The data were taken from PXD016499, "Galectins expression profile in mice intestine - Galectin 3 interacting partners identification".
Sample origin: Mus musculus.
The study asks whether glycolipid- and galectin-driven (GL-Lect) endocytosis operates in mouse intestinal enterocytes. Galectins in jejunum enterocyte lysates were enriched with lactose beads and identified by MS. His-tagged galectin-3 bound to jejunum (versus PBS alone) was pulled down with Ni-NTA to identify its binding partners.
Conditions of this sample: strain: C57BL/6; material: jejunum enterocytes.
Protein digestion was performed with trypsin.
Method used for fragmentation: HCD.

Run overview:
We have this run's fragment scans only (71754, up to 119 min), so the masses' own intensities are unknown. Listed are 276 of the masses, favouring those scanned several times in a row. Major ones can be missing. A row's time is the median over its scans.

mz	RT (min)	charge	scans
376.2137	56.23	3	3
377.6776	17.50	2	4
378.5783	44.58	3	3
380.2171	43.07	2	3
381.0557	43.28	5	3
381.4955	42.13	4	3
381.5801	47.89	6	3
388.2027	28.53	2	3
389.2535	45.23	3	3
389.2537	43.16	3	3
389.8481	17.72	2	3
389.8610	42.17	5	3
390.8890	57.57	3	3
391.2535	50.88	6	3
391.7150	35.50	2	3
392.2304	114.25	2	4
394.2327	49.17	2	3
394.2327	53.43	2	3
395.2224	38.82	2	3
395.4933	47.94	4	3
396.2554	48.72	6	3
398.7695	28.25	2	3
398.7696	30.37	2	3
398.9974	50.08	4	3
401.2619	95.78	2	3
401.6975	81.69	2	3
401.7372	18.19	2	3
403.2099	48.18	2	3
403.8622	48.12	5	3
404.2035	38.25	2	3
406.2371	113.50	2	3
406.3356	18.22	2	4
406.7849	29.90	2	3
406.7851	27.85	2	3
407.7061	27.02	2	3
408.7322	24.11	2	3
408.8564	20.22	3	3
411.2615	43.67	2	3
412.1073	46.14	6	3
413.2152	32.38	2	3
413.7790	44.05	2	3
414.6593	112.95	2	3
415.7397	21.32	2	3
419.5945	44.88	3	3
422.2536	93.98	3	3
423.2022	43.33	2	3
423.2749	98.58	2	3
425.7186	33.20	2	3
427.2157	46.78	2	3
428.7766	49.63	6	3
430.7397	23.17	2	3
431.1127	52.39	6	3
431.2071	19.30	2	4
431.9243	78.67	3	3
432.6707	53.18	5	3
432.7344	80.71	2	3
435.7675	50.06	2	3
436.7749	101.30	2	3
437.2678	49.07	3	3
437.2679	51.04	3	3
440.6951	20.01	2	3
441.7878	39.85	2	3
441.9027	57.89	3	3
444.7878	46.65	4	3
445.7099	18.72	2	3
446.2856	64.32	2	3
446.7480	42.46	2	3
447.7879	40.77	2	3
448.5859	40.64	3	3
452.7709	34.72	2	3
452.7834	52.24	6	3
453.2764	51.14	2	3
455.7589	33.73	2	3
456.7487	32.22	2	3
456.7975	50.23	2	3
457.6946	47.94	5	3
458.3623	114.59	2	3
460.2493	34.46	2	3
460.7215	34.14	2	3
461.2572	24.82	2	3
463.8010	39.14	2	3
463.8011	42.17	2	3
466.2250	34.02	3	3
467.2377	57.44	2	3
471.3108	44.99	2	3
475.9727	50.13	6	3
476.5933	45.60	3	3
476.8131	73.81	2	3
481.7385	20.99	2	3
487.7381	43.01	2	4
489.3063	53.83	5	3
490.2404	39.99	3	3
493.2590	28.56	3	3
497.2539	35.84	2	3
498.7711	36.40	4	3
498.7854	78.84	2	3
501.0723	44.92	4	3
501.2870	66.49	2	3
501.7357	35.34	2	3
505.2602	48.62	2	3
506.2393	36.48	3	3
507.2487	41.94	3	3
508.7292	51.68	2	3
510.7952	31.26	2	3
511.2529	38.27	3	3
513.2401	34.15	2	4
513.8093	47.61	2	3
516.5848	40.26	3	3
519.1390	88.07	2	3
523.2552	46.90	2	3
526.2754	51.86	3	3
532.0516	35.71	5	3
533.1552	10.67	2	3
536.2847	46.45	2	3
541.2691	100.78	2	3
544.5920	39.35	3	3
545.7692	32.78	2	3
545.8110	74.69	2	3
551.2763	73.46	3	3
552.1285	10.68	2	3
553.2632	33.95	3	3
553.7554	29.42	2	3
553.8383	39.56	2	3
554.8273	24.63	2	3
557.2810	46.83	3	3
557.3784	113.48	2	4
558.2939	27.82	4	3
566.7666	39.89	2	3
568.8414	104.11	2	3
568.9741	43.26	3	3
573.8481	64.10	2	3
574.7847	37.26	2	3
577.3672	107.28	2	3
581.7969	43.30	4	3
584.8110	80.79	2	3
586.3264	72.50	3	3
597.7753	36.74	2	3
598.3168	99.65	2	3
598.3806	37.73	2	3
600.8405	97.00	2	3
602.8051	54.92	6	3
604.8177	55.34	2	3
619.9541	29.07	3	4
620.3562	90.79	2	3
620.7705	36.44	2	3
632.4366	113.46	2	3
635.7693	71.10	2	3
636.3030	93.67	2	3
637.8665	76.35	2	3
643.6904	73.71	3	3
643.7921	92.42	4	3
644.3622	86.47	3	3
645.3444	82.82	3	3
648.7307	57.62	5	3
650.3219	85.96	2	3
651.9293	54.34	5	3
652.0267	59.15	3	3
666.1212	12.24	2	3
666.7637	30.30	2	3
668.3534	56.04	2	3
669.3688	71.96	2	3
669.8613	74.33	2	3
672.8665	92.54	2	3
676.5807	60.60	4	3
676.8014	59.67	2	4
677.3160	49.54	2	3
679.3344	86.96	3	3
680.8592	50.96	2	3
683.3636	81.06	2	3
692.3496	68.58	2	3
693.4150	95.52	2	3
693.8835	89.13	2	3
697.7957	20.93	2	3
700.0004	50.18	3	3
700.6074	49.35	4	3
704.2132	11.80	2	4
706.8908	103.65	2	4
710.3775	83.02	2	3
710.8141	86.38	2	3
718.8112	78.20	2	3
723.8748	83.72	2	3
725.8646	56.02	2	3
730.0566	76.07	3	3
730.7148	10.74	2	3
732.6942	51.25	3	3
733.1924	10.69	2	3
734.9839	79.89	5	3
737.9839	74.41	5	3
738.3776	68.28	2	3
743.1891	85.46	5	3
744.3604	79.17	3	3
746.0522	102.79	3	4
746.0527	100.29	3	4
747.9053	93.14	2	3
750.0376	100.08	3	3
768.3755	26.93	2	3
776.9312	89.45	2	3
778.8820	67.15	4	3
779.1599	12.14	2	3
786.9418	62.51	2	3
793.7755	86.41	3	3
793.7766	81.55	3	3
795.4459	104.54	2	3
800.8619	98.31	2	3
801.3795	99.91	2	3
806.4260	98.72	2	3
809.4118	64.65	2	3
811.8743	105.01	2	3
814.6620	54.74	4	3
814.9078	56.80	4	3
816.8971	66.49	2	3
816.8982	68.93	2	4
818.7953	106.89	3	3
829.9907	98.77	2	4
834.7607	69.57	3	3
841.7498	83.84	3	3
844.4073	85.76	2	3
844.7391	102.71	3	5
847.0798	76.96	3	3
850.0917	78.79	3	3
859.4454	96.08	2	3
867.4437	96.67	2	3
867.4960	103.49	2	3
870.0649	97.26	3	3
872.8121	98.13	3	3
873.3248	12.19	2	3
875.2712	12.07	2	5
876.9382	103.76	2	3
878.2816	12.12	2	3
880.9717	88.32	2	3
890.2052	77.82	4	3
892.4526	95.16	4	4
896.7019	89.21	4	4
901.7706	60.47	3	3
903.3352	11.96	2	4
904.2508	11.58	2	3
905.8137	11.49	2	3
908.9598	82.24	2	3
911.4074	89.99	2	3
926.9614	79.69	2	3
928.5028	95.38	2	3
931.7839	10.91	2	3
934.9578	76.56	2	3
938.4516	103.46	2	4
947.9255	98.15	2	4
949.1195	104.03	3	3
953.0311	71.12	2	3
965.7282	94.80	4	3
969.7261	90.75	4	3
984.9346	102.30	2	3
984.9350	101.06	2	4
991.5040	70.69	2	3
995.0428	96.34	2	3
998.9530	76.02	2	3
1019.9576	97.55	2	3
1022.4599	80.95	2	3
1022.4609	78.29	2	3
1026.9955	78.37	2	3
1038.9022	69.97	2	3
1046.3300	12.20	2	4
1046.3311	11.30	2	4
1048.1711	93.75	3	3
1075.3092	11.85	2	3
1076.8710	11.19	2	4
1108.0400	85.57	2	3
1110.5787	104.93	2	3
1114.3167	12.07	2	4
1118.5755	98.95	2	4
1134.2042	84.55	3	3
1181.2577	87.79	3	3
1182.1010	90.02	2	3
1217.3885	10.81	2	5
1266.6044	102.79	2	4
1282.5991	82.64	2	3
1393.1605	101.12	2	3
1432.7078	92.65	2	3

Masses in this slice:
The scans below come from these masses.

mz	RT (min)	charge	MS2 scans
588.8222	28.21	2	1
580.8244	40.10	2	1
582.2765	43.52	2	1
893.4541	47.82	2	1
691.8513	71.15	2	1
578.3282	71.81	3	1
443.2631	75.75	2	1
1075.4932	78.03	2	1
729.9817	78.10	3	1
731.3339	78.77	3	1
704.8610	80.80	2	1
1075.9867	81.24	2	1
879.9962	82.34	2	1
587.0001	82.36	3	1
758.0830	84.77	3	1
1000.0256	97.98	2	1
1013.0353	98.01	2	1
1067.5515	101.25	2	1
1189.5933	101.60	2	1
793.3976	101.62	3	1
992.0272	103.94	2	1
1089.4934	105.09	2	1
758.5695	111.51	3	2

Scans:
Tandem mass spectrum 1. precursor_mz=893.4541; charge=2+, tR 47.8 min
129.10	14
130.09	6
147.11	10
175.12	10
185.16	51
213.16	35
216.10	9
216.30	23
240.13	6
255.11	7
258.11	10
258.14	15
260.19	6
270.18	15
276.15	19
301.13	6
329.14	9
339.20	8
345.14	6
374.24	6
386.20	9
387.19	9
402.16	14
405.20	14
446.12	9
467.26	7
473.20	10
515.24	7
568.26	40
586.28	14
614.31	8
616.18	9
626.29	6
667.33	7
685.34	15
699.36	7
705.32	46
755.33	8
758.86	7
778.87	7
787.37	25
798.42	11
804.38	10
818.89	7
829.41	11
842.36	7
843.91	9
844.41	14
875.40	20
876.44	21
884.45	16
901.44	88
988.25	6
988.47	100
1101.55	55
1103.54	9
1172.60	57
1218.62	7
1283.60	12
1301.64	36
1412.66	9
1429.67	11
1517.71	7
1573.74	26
First choice: VLGSQEALSPVHYEEK
Match probability: 99%
Ions assigned: 129.10 y1-H2O, 130.09 y1-NH3, 147.11 y1, 185.16 a2, 213.16 b2, 216.10 SQ internal, 258.11 QE internal, 258.14 y2-H2O, 270.18 b3, 276.15 y2, 301.13 HY internal, 329.14 QEA internal, 339.20 b4-H2O, 345.14 SQE internal, 386.20 LGSQ internal, 387.19 y3-H2O, 402.16 GSQE internal, 405.20 y3, 467.26 b5-H2O, 568.26 y4, 614.31 b6, 626.29 PVHYE internal, 667.33 b7-H2O, 685.34 b7, 705.32 y5, 755.33 PVHYEE internal, 758.86 y13^2, 778.87 y14-NH3^2, 787.37 y14^2, 804.38 y6, 843.91 y15^2, 844.41 y15^2+i, 884.45 prec-H2O^2, 901.44 y7, 988.47 y8, 1101.55 y9, 1172.60 y10, 1283.60 y11-H2O, 1301.64 y11, 1412.66 y12-NH3, 1573.74 y14

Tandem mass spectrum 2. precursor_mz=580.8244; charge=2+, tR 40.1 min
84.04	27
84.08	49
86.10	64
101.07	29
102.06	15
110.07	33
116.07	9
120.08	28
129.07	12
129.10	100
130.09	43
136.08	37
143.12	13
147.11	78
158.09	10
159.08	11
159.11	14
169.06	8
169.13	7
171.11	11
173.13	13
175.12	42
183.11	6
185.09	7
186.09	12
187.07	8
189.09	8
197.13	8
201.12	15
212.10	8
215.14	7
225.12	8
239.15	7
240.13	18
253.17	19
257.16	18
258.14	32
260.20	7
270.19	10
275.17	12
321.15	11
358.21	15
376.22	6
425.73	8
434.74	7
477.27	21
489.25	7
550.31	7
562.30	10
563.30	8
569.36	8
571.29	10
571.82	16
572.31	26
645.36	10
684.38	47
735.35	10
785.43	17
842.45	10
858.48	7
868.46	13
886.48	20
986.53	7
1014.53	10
First choice: LRIWDTTQK
Match probability: 99%
Ions assigned: 84.04 Q-NH3 immonium, 84.08 K-NH3 immonium, 86.10 L/I immonium, 101.07 Q immonium, 129.10 y1-H2O, 130.09 y1-NH3, 147.11 y1, 253.17 b2-NH3, 257.16 y2-H2O, 258.14 y2-NH3, 270.19 b2, 275.17 y2, 358.21 y3-H2O, 376.22 y3, 434.74 b7-H2O^2, 477.27 y4, 569.36 b4, 571.82 prec-H2O^2, 572.31 prec-NH3^2, 684.38 b5, 785.43 b6, 858.48 a7, 868.46 b7-H2O, 886.48 b7, 1014.53 b8

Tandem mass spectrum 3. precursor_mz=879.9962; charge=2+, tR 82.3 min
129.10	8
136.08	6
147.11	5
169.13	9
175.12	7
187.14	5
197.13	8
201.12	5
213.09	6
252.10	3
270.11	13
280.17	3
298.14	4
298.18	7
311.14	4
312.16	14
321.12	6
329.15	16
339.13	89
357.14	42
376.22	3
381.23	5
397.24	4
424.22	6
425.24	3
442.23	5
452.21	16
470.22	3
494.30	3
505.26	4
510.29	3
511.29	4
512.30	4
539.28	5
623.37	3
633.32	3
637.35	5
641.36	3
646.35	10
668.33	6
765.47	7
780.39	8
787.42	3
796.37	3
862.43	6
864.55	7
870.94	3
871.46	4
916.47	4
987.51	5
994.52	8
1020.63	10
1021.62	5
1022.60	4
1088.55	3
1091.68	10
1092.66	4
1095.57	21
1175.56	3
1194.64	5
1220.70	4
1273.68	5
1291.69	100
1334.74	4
First choice: [Delta:H(2)C(2)]-LGDLNEAGVVHNLLIR
Match probability: 85%
Ions assigned: 169.13 a2, 175.12 y1, 197.13 b2, 312.16 b3, 397.24 a4, 425.24 b4, 511.29 a5, 539.28 b5, 668.33 b6, 765.47 y6, 796.37 b8, 864.55 y7, 994.52 b10, 1020.63 y9, 1091.68 y10, 1220.70 y11, 1334.74 y12

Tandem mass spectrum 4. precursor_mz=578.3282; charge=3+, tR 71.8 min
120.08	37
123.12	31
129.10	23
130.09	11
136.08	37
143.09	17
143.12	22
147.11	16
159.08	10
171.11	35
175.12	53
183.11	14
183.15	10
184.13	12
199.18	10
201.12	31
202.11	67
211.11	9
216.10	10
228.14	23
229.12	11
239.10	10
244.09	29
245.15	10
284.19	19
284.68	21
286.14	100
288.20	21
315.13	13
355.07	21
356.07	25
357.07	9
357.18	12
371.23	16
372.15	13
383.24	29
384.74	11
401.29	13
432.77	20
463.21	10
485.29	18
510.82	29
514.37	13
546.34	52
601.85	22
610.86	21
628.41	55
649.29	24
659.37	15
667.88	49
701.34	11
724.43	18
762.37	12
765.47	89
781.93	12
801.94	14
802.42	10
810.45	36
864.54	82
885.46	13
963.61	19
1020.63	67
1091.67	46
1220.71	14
Against scan 3, the neutral mass is about 26.02 Da lighter. Recurring here: scan 3's y1, y6, y7, y9, y10 and y11. Moved by the same mass: scan 3's b2 to 171.11, b3 to 286.14.
First choice: LGDLNEAGVVHNLLIR
Match probability: 99%
Ions assigned: 143.12 a2, 171.11 b2, 175.12 y1, 201.12 DL-CO internal, 216.10 NE-CO internal, 228.14 LN internal, 229.12 DL internal, 244.09 NE internal, 286.14 b3, 288.20 y2, 315.13 NEA internal, 357.18 LNE internal, 383.24 y6^2, 401.29 y3, 432.77 y7^2, 510.82 y9^2, 514.37 y4, 546.34 y10^2, 601.85 y11-H2O^2, 610.86 y11^2, 628.41 y5, 659.37 y12-NH3^2, 667.88 y12^2, 765.47 y6, 781.93 y14^2, 801.94 y15-NH3^2, 810.45 y15^2, 864.54 y7, 963.61 y8, 1020.63 y9, 1091.67 y10, 1220.71 y11

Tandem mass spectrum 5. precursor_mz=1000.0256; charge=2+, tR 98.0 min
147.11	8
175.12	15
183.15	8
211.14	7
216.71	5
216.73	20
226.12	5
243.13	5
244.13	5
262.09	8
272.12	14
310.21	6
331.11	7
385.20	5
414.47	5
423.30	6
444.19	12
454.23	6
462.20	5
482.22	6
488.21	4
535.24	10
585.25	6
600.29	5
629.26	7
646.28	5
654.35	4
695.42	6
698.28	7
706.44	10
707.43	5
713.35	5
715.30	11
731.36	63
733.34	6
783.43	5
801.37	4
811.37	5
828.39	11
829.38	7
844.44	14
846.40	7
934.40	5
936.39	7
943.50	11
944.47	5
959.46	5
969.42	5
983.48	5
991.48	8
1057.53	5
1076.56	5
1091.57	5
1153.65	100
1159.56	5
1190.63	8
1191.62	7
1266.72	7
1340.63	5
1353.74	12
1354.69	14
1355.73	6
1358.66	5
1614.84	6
First choice: DGVINM[Oxidation]SIPIVLPVSADDK
Match probability: 99%
Ions assigned: 147.11 y1, 183.15 IP-CO internal, 211.14 IP internal, 244.13 a3, 262.09 NM[Oxidation] internal, 272.12 b3, 310.21 PIV internal, 385.20 b4, 423.30 IPIV internal, 462.20 INM[Oxidation]S internal, 482.22 b5-NH3, 535.24 y5, 585.25 PVSADD internal, 629.26 b6-NH3, 646.28 b6, 713.35 y7-H2O, 715.30 b7-H2O, 731.36 y7, 828.39 b8-H2O, 829.38 b8-NH3, 844.44 y8, 846.40 b8, 943.50 y9, 1153.65 y11, 1266.72 y12, 1353.74 y13, 1614.84 y15

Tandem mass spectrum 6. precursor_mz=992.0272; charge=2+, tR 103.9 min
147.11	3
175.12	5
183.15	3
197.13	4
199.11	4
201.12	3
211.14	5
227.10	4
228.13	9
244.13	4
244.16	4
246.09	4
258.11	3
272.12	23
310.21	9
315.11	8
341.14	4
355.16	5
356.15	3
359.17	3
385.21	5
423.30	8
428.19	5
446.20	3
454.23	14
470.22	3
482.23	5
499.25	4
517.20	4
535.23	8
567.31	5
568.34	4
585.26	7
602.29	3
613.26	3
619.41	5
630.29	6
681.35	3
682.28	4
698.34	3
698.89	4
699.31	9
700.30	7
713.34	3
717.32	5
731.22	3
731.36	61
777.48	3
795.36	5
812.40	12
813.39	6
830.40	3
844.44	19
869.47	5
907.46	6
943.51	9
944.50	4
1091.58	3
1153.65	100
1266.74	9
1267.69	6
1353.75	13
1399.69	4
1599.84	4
Relative to scan 5, this peptide measures about 16.00 Da lighter. Shared peaks include scan 5's b4, y1, y5, y7, y8, y9, y11 and y13. Shifted by that mass: that scan's b6 to 630.29, b8 to 830.40.
First choice: DGVINMSIPIVLPVSADDK
Match probability: 99%
Ions assigned: 147.11 y1, 183.15 IP-CO internal, 197.13 PV internal, 201.12 SI internal, 211.14 IP internal, 228.13 IN internal, 244.13 a3, 246.09 NM internal, 272.12 b3, 310.21 PIV internal, 385.21 b4, 423.30 IPIV internal, 446.20 INMS internal, 470.22 PVSAD internal, 482.23 b5-NH3, 499.25 b5, 535.23 y5, 613.26 b6-NH3, 619.41 PIVLPV internal, 630.29 b6, 699.31 b7-H2O, 700.30 b7-NH3, 713.34 y7-H2O, 717.32 b7, 731.36 y7, 812.40 b8-H2O, 813.39 b8-NH3, 830.40 b8, 844.44 y8, 943.51 y9, 1153.65 y11, 1353.75 y13

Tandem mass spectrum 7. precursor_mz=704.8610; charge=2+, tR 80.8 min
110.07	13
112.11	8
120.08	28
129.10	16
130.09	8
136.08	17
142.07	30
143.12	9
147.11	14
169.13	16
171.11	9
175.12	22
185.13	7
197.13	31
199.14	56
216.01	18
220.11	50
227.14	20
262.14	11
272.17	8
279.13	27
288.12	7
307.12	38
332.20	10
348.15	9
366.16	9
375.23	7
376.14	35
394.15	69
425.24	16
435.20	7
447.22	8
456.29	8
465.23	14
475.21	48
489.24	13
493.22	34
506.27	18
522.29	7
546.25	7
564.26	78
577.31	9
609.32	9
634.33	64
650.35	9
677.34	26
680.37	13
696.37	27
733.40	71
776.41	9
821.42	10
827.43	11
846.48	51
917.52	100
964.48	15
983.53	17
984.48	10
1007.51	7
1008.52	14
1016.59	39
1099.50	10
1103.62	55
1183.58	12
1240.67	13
First choice: [Delta:H(2)C(2)]-LGLDYSYDLAPR
Match probability: 35%
Ions assigned: 112.11 a1, 136.08 Y immonium, 169.13 a2, 175.12 y1, 197.13 b2, 272.17 y2, 425.24 b4, 456.29 y4, 821.42 y7, 984.48 y8, 1099.50 y9

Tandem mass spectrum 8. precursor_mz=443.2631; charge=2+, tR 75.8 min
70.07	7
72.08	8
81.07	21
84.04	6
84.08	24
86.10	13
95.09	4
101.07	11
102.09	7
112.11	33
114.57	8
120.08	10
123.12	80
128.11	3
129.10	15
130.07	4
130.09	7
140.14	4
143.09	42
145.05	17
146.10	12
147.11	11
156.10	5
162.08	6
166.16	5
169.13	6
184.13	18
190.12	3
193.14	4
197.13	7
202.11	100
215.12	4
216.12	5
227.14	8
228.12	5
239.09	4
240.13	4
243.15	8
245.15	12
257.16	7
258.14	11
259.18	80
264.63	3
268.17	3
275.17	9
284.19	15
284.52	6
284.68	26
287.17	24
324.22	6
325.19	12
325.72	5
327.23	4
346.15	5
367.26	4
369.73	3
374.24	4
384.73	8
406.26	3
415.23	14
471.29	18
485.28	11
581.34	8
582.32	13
First choice: [Delta:H(2)C(2)]-FLQPVQK
Match probability: 75%
Ions assigned: 70.07 P immonium, 72.08 V immonium, 84.04 Q-NH3 immonium, 84.08 K-NH3 immonium, 86.10 L/I immonium, 101.07 Q immonium, 120.08 F immonium, 129.10 y1-H2O, 130.09 y1-NH3, 146.10 a1, 147.11 y1, 257.16 y2-H2O, 258.14 y2-NH3, 259.18 a2, 275.17 y2, 287.17 b2, 325.19 QPV internal, 374.24 y3, 415.23 b3, 471.29 y4, 582.32 y5-NH3

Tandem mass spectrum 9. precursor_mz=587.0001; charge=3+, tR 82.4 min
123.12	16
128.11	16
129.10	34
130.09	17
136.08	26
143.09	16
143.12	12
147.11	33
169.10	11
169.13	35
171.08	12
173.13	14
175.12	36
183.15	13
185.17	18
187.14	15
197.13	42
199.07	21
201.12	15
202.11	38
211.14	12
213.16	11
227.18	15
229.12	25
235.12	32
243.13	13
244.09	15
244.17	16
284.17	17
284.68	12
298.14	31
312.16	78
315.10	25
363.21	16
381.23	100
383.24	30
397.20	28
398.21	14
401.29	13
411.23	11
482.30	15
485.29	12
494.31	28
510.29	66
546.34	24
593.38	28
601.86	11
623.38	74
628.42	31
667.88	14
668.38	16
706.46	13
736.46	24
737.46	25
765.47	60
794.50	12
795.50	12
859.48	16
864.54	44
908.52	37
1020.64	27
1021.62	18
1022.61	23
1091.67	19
Same neutral mass as scan 3, at another charge and at about the same time. The peaks in common include scan 3's b2, b3, y1, y6, y7, y9 and y10.
First choice: [Delta:H(2)C(2)]-LGDLNEAGVVHNLLIR
Match probability: 85%
Ions assigned: 169.13 a2, 175.12 y1, 197.13 b2, 312.16 b3, 383.24 y6^2, 401.29 y3, 546.34 y10^2, 601.86 y11-H2O^2, 628.42 y5, 667.88 y12^2, 668.38 y12^2+i, 765.47 y6, 864.54 y7, 1020.64 y9, 1091.67 y10

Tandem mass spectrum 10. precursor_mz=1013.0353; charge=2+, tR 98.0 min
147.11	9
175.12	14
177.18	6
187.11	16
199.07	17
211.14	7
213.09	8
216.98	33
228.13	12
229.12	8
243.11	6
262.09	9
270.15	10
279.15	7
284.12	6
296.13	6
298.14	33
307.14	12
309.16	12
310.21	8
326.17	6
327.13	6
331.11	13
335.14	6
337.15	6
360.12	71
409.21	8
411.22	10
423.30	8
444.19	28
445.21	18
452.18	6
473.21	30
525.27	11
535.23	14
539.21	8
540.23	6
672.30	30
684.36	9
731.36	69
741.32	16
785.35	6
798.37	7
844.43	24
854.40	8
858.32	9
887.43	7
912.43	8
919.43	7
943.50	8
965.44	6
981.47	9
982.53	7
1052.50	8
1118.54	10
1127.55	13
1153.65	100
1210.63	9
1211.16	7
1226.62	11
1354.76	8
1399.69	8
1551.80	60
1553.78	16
Against scan 5, the neutral mass is about 26.02 Da heavier. The peaks in common include that scan's y1, y5, y7, y8, y9 and y11. Shifted by that mass: scan 5's b3 to 298.14, b4 to 411.22, b6 to 672.30.
First choice: [Delta:H(2)C(2)]-DGVINM[Oxidation]SIPIVLPVSADDK
Match probability: 85%
Ions assigned: 147.11 y1, 199.07 b2, 270.15 a3, 298.14 b3, 310.21 PIV internal, 411.22 b4, 423.30 IPIV internal, 445.21 M[Oxidation]SIP internal, 525.27 b5, 535.23 y5, 672.30 b6, 731.36 y7, 741.32 b7-H2O, 844.43 y8, 854.40 b8-H2O, 943.50 y9, 1153.65 y11

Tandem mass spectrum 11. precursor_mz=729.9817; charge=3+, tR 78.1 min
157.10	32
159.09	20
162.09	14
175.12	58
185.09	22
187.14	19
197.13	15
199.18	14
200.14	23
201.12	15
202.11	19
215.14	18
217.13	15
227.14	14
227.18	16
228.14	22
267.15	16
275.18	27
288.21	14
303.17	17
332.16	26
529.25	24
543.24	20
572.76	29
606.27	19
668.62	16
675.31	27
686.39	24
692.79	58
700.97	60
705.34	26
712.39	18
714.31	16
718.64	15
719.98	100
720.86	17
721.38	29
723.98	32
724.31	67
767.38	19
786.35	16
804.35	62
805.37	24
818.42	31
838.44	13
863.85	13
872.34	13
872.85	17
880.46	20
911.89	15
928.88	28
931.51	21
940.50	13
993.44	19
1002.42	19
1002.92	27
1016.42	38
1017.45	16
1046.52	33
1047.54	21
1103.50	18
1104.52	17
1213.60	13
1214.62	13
First choice: SPFLQVFNNSPDESSYYR, carrying a calcium ion in place of two protons (+37.947 Da) at an undetermined site
Match probability: 40%
Ions assigned: 157.10 a2, 175.12 y1, 185.09 b2, 332.16 b3, 675.31 y5, 700.97 y17^3, 723.98 prec-H2O^3, 724.31 prec-NH3^3, 786.35 y6-H2O, 804.35 y6, 863.85 y14-NH3^2, 872.34 y14^2, 928.88 y15^2, 993.44 y16-H2O^2, 1002.42 y16^2, 1002.92 y16^2+i, 1047.54 b9, 1213.60 b11-H2O

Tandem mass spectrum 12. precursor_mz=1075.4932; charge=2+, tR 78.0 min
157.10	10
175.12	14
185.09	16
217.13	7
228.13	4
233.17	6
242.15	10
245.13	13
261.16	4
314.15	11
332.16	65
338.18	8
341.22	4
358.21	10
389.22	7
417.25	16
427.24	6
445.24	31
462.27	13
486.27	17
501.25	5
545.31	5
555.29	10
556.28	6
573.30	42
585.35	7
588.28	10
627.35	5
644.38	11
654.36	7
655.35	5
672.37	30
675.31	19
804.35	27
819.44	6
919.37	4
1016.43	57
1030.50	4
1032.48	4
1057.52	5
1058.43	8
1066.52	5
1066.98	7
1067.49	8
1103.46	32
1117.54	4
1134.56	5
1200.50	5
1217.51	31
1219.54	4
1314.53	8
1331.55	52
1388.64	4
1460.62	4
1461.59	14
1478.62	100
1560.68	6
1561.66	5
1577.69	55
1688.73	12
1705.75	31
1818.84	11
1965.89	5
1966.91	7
First choice: SPFLQVFNNSPDESSYYR
Match probability: 99%
Ions assigned: 157.10 a2, 175.12 y1, 185.09 b2, 217.13 PF-CO internal, 228.13 QV internal, 233.17 FL-CO internal, 242.15 LQ internal, 245.13 PF internal, 261.16 FL internal, 314.15 b3-H2O, 332.16 b3, 338.18 y2, 341.22 LQV internal, 358.21 PFL internal, 389.22 FLQ internal, 417.25 a4, 427.24 b4-H2O, 445.24 b4, 486.27 PFLQ internal, 501.25 y3, 545.31 a5, 555.29 b5-H2O, 556.28 b5-NH3, 573.30 b5, 588.28 y4, 644.38 a6, 654.36 b6-H2O, 672.37 b6, 675.31 y5, 804.35 y6, 819.44 b7, 919.37 y7, 1016.43 y8, 1030.50 b9-NH3, 1066.98 prec-NH3^2, 1103.46 y9, 1117.54 b10-NH3, 1134.56 b10, 1217.51 y10, 1314.53 y11-NH3, 1331.55 y11, 1460.62 y12-H2O, 1461.59 y12-NH3, 1478.62 y12, 1577.69 y13, 1688.73 y14-NH3, 1705.75 y14, 1818.84 y15, 1965.89 y16, 1966.91 y16+i

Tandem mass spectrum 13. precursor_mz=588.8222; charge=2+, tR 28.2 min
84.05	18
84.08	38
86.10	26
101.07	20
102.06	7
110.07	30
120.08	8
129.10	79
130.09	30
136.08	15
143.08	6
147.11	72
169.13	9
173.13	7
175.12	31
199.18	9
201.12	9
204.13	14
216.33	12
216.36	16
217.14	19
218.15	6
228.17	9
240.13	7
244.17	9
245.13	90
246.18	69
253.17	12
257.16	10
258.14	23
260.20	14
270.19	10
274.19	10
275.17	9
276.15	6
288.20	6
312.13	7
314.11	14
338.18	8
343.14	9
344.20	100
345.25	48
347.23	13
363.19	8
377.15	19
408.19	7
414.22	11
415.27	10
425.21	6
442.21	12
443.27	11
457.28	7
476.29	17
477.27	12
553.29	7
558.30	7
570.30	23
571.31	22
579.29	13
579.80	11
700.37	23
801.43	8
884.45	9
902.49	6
Compared with scan 2, this peptide measures about 16.00 Da heavier. Recurring here: that scan's b2, y1, y2 and y4. Shifted by that mass: scan 2's b5 to 700.37, b6 to 801.43.
First choice: LRIW[Oxidation]DTTQK
Match probability: 70%
Ions assigned: 84.05 Q-NH3 immonium, 84.08 K-NH3 immonium, 86.10 L/I immonium, 101.07 Q immonium, 129.10 y1-H2O, 130.09 y1-NH3, 147.11 y1, 253.17 b2-NH3, 257.16 y2-H2O, 258.14 y2-NH3, 270.19 b2, 275.17 y2, 477.27 y4, 700.37 b5, 801.43 b6

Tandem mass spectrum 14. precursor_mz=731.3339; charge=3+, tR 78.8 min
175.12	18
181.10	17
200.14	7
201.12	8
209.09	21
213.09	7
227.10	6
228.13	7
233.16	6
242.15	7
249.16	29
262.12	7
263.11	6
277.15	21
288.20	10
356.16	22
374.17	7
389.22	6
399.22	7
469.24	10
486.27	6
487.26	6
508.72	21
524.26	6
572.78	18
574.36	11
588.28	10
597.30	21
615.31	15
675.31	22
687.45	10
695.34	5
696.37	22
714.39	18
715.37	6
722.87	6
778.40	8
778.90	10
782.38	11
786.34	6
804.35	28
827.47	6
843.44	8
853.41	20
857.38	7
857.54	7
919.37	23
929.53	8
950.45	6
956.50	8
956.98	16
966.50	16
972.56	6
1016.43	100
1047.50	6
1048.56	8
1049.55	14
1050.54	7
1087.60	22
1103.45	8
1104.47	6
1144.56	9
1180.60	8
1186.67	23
Against scan 12, the neutral mass is about 42.01 Da heavier. Recurring here: scan 12's y1, y4, y5, y6, y7, y8 and y9. Moved by the same mass: that scan's b2 to 227.10, b3 to 374.17, b4 to 487.26, b5 to 615.31, b6 to 714.39.
First choice: [Acetyl]-SPFLQVFNNSPDESSYYR
Match probability: 85%
Ions assigned: 175.12 y1, 200.14 QV-CO internal, 209.09 b2-H2O, 213.09 PD internal, 227.10 b2, 228.13 QV internal, 242.15 LQ internal, 262.12 FN internal, 356.16 b3-H2O, 374.17 b3, 389.22 FLQ internal, 469.24 b4-H2O, 486.27 PFLQ internal, 487.26 b4, 508.72 y8^2, 588.28 y4, 597.30 b5-H2O, 615.31 b5, 675.31 y5, 696.37 b6-H2O, 714.39 b6, 786.34 y6-H2O, 804.35 y6, 843.44 b7-H2O, 919.37 y7, 1016.43 y8, 1103.45 y9

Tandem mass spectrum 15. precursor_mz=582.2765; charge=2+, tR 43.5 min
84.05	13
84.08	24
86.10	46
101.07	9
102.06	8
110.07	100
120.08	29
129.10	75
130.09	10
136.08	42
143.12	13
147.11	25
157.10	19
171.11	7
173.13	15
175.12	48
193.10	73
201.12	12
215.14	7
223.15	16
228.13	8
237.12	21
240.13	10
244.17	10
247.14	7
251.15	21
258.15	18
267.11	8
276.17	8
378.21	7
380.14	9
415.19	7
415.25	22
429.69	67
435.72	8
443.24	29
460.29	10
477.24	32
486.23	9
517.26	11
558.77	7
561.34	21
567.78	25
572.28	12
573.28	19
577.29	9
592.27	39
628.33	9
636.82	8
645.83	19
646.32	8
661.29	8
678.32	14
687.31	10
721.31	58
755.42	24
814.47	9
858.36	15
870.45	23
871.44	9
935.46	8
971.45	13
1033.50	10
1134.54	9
First choice: QWKEDWGSK
Match probability: 90%
Ions assigned: 84.05 E-H2O immonium, 84.08 K-NH3 immonium, 101.07 a1, 102.06 E immonium, 129.10 y1-H2O, 130.09 y1-NH3, 147.11 y1, 415.25 a3, 443.24 b3, 477.24 y4, 572.28 b4, 573.28 prec-H2O^2, 592.27 y5, 687.31 b5, 721.31 y6

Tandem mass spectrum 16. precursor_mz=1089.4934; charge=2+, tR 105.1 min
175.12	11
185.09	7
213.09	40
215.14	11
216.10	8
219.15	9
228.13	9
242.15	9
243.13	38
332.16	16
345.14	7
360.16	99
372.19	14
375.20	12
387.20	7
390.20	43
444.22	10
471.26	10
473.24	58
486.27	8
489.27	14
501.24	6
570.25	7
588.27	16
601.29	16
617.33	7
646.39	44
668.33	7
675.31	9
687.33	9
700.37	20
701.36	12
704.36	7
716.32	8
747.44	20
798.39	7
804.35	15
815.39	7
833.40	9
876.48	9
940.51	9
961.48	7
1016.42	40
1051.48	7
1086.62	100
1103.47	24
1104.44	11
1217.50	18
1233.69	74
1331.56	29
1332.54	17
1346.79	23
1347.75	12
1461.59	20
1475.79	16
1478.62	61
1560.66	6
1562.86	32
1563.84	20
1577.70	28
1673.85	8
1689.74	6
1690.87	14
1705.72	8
Compared with scan 12, this peptide measures about 28.00 Da heavier. The peaks in common include that scan's y6, y8, y9, y10, y11, y12, y13 and y14. Shifted by that mass: that scan's b2 to 213.09, b3 to 360.16, b4 to 473.24, b5 to 601.29, b6 to 700.37.
First choice: [Formyl]-SPFLQVFNNSPDESSYYR
Match probability: 65%
Also possible: S[Formyl]PFLQVFNNSPDESSYYR 25%
Positional isomers that this scan does not fully resolve.
Ions assigned for the first candidate: 175.12 y1, 185.09 a2, 213.09 b2, 228.13 QV internal, 242.15 LQ internal, 332.16 a3, 360.16 b3, 375.20 QVF internal, 473.24 b4, 486.27 PFLQ internal, 588.27 y4, 601.29 b5, 675.31 y5, 700.37 b6, 804.35 y6, 961.48 b8, 1016.42 y8, 1103.47 y9, 1217.50 y10, 1331.56 y11, 1461.59 y12-NH3, 1478.62 y12, 1560.66 y13-NH3, 1577.70 y13, 1705.72 y14

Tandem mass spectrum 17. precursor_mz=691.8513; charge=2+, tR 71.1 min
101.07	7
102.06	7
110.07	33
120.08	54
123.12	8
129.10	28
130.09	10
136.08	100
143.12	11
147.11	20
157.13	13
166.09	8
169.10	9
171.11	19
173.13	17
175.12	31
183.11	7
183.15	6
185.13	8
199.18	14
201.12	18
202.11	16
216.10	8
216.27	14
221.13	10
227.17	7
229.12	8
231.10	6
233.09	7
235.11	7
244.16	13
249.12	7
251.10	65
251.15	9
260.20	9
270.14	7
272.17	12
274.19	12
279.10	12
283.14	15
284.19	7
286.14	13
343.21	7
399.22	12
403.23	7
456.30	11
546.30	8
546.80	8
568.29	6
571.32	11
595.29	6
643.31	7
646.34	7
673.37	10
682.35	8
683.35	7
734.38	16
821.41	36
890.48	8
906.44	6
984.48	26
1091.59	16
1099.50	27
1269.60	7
First choice: LGLDYSYDLAPR
Match probability: 99%
Ions assigned: 136.08 Y immonium, 143.12 a2, 171.11 b2, 175.12 y1, 272.17 y2, 284.19 b3, 286.14 GLD internal, 343.21 y3, 399.22 b4, 456.30 y4, 571.32 y5, 734.38 y6, 821.41 y7, 984.48 y8, 1099.50 y9, 1269.60 y11

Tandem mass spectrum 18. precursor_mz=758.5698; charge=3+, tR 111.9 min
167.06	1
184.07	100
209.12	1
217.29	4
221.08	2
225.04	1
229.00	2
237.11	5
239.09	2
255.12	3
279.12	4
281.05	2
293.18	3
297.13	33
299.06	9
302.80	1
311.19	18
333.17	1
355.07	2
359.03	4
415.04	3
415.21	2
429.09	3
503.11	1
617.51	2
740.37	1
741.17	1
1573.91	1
First choice: unknown

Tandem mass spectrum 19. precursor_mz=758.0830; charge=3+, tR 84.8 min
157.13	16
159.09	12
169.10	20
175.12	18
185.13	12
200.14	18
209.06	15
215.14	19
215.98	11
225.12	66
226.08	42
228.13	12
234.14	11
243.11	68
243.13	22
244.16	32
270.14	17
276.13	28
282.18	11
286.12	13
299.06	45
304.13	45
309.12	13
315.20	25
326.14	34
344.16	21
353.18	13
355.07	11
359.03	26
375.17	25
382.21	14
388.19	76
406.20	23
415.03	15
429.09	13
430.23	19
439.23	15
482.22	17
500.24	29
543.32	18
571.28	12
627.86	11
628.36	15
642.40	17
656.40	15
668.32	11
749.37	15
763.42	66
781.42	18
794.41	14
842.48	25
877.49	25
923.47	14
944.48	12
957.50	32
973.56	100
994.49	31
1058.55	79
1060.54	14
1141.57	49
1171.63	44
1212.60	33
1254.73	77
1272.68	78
First choice: [Acetyl]-LSYLPATTEPALPIPGHSLPR
Match probability: 35%
Ions assigned: 175.12 y1, 215.14 a2, 225.12 b2-H2O, 228.13 y4-NH3^2, 243.13 b2, 270.14 PAT internal, 282.18 LPA internal, 382.21 y7^2, 388.19 b3-H2O, 406.20 b3, 500.24 PATTE internal, 763.42 y7, 877.49 y17^2, 973.56 y9, 1254.73 y12

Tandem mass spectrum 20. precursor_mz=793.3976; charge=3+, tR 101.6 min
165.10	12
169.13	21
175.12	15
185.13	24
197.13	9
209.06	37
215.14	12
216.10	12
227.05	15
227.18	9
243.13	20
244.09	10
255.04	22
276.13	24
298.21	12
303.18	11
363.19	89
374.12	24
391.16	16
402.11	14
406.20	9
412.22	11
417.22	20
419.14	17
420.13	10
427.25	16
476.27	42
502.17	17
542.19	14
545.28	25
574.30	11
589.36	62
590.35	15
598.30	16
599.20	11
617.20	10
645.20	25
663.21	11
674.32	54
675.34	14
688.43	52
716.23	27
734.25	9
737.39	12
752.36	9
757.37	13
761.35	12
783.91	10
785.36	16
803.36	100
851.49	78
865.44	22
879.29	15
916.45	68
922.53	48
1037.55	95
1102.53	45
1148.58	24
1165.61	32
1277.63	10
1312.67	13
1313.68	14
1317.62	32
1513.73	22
First choice: ALLEYFQPVSQWLEEQNQR
Match probability: 99%
Ions assigned: 175.12 y1, 185.13 b2, 298.21 b3, 303.18 y2, 406.20 LEY internal, 412.22 QPVS internal, 417.22 y3, 427.25 b4, 545.28 y4, 598.30 PVSQW internal, 674.32 y5, 737.39 b6, 757.37 y12^2, 785.36 y6-H2O, 803.36 y6, 865.44 b7, 916.45 y7, 1102.53 y8, 1148.58 b10, 1317.62 y10, 1513.73 y12

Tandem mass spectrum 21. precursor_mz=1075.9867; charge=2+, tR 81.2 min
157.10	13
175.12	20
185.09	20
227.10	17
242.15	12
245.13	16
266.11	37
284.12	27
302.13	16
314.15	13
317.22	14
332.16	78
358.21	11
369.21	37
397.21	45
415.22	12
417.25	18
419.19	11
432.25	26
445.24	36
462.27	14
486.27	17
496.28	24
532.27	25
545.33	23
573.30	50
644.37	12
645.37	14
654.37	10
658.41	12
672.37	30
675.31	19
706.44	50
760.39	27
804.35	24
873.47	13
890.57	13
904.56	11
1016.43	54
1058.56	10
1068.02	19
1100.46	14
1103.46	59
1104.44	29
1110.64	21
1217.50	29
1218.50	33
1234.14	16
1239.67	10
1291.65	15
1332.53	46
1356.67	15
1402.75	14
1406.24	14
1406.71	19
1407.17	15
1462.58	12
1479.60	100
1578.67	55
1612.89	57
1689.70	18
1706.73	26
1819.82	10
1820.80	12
Relative to scan 12, this peptide measures about 0.99 Da heavier. The peaks in common include scan 12's b4, b5, b6, y1, y5, y6, y8 and y9. Shifted by that mass: that scan's y10 to 1218.50, y11 to 1332.53, y12 to 1479.60, y13 to 1578.67, y14 to 1706.73.
First choice: SPFLQVFNN[Deamidated]SPDESSYYR
Match probability: 60%
Also possible: SPFLQVFN[Deamidated]NSPDESSYYR 40%
Positional isomers that this scan does not fully resolve.
Ions assigned for the first candidate: 157.10 a2, 175.12 y1, 185.09 b2, 242.15 LQ internal, 245.13 PF internal, 314.15 b3-H2O, 332.16 b3, 358.21 PFL internal, 417.25 a4, 445.24 b4, 486.27 PFLQ internal, 573.30 b5, 644.37 a6, 672.37 b6, 675.31 y5, 804.35 y6, 1016.43 y8, 1103.46 y9, 1218.50 y10, 1332.53 y11, 1462.58 y12-NH3, 1479.60 y12, 1578.67 y13, 1689.70 y14-NH3, 1706.73 y14, 1819.82 y15

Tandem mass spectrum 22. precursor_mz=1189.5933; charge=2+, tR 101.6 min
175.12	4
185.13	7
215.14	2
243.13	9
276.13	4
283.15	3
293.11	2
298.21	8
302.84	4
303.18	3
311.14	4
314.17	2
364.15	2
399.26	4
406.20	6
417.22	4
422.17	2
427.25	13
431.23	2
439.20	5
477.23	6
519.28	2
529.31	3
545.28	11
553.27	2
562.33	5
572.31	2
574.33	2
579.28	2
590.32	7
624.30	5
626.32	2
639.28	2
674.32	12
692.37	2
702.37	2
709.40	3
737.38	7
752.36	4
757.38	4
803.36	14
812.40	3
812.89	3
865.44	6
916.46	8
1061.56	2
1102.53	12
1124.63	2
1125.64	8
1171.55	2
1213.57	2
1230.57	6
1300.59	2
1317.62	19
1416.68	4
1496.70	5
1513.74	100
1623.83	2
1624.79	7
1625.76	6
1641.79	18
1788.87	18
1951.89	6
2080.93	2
Same neutral mass as scan 20, at another charge and at about the same time. Recurring here: that scan's y4, y5, y6, y7, y8, y10, y12 and y12^2.
First choice: ALLEYFQPVSQWLEEQNQR
Match probability: 99%
Ions assigned: 175.12 y1, 185.13 b2, 215.14 LE-CO internal, 243.13 LE internal, 276.13 FQ internal, 283.15 YF-CO internal, 293.11 EY internal, 298.21 b3, 303.18 y2, 311.14 YF internal, 399.26 a4, 406.20 LEY internal, 417.22 y3, 427.25 b4, 439.20 YFQ internal, 545.28 y4, 553.27 LEYF internal, 562.33 a5, 572.31 b5-H2O, 590.32 b5, 674.32 y5, 737.38 b6, 757.38 y12^2, 803.36 y6, 812.40 y13-H2O^2, 812.89 y13-NH3^2, 865.44 b7, 916.46 y7, 1061.56 b9, 1102.53 y8, 1213.57 y9-NH3, 1230.57 y9, 1300.59 y10-NH3, 1317.62 y10, 1416.68 y11, 1496.70 y12-NH3, 1513.74 y12, 1624.79 y13-NH3, 1641.79 y13, 1788.87 y14

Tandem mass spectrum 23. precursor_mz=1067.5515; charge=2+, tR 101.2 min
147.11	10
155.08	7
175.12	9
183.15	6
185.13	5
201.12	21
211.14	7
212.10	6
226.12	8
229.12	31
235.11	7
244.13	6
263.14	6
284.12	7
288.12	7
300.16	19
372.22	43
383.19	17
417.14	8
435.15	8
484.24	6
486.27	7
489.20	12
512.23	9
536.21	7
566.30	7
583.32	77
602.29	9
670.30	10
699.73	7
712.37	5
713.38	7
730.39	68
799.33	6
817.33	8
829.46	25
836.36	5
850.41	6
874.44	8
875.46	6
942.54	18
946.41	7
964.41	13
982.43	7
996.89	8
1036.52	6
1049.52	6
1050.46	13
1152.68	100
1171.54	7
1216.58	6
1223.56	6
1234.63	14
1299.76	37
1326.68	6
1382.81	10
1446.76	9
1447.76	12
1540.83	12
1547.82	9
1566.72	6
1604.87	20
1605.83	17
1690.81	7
First choice: DLATEGTM[Oxidation]FPLLVFPNPQK
Match probability: 99%
Ions assigned: 147.11 y1, 183.15 PL-CO internal, 185.13 LA internal, 201.12 a2, 211.14 PL internal, 212.10 PN internal, 226.12 PQ internal, 229.12 b2, 288.12 TEG internal, 300.16 b3, 372.22 y3, 383.19 b4-H2O, 435.15 EGTM[Oxidation] internal, 486.27 y4, 512.23 b5-H2O, 566.30 y5-NH3, 583.32 y5, 670.30 b7-H2O, 730.39 y6, 817.33 b8-H2O, 829.46 y7, 942.54 y8, 964.41 b9-H2O, 982.43 b9, 1152.68 y10, 1299.76 y11, 1446.76 y12, 1447.76 y12+i, 1547.82 y13, 1604.87 y14

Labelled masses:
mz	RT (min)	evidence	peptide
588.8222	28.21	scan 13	LRIW[Oxidation]DTTQK (uncertain)
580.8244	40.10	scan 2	LRIWDTTQK
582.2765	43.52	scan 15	QWKEDWGSK
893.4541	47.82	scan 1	VLGSQEALSPVHYEEK
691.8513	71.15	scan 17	LGLDYSYDLAPR
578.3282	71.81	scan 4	LGDLNEAGVVHNLLIR
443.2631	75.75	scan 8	[Delta:H(2)C(2)]-FLQPVQK (uncertain)
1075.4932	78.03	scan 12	SPFLQVFNNSPDESSYYR
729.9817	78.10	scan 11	SPFLQVFNNSPDESSYYR with a calcium ion in place of two protons (+37.947 Da); the site is not settled (only a guess)
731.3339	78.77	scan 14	[Acetyl]-SPFLQVFNNSPDESSYYR
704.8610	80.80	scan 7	[Delta:H(2)C(2)]-LGLDYSYDLAPR (only a guess)
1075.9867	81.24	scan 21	SPFLQVFNN[Deamidated]SPDESSYYR (site uncertain)
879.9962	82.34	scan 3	[Delta:H(2)C(2)]-LGDLNEAGVVHNLLIR
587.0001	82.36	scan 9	[Delta:H(2)C(2)]-LGDLNEAGVVHNLLIR
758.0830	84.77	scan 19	[Acetyl]-LSYLPATTEPALPIPGHSLPR (only a guess)
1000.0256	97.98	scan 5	DGVINM[Oxidation]SIPIVLPVSADDK
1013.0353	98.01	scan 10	[Delta:H(2)C(2)]-DGVINM[Oxidation]SIPIVLPVSADDK
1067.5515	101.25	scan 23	DLATEGTM[Oxidation]FPLLVFPNPQK
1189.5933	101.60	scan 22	ALLEYFQPVSQWLEEQNQR
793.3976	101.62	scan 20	ALLEYFQPVSQWLEEQNQR
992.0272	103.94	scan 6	DGVINMSIPIVLPVSADDK
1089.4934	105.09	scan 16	[Formyl]-SPFLQVFNNSPDESSYYR (site uncertain)
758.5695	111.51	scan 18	unassigned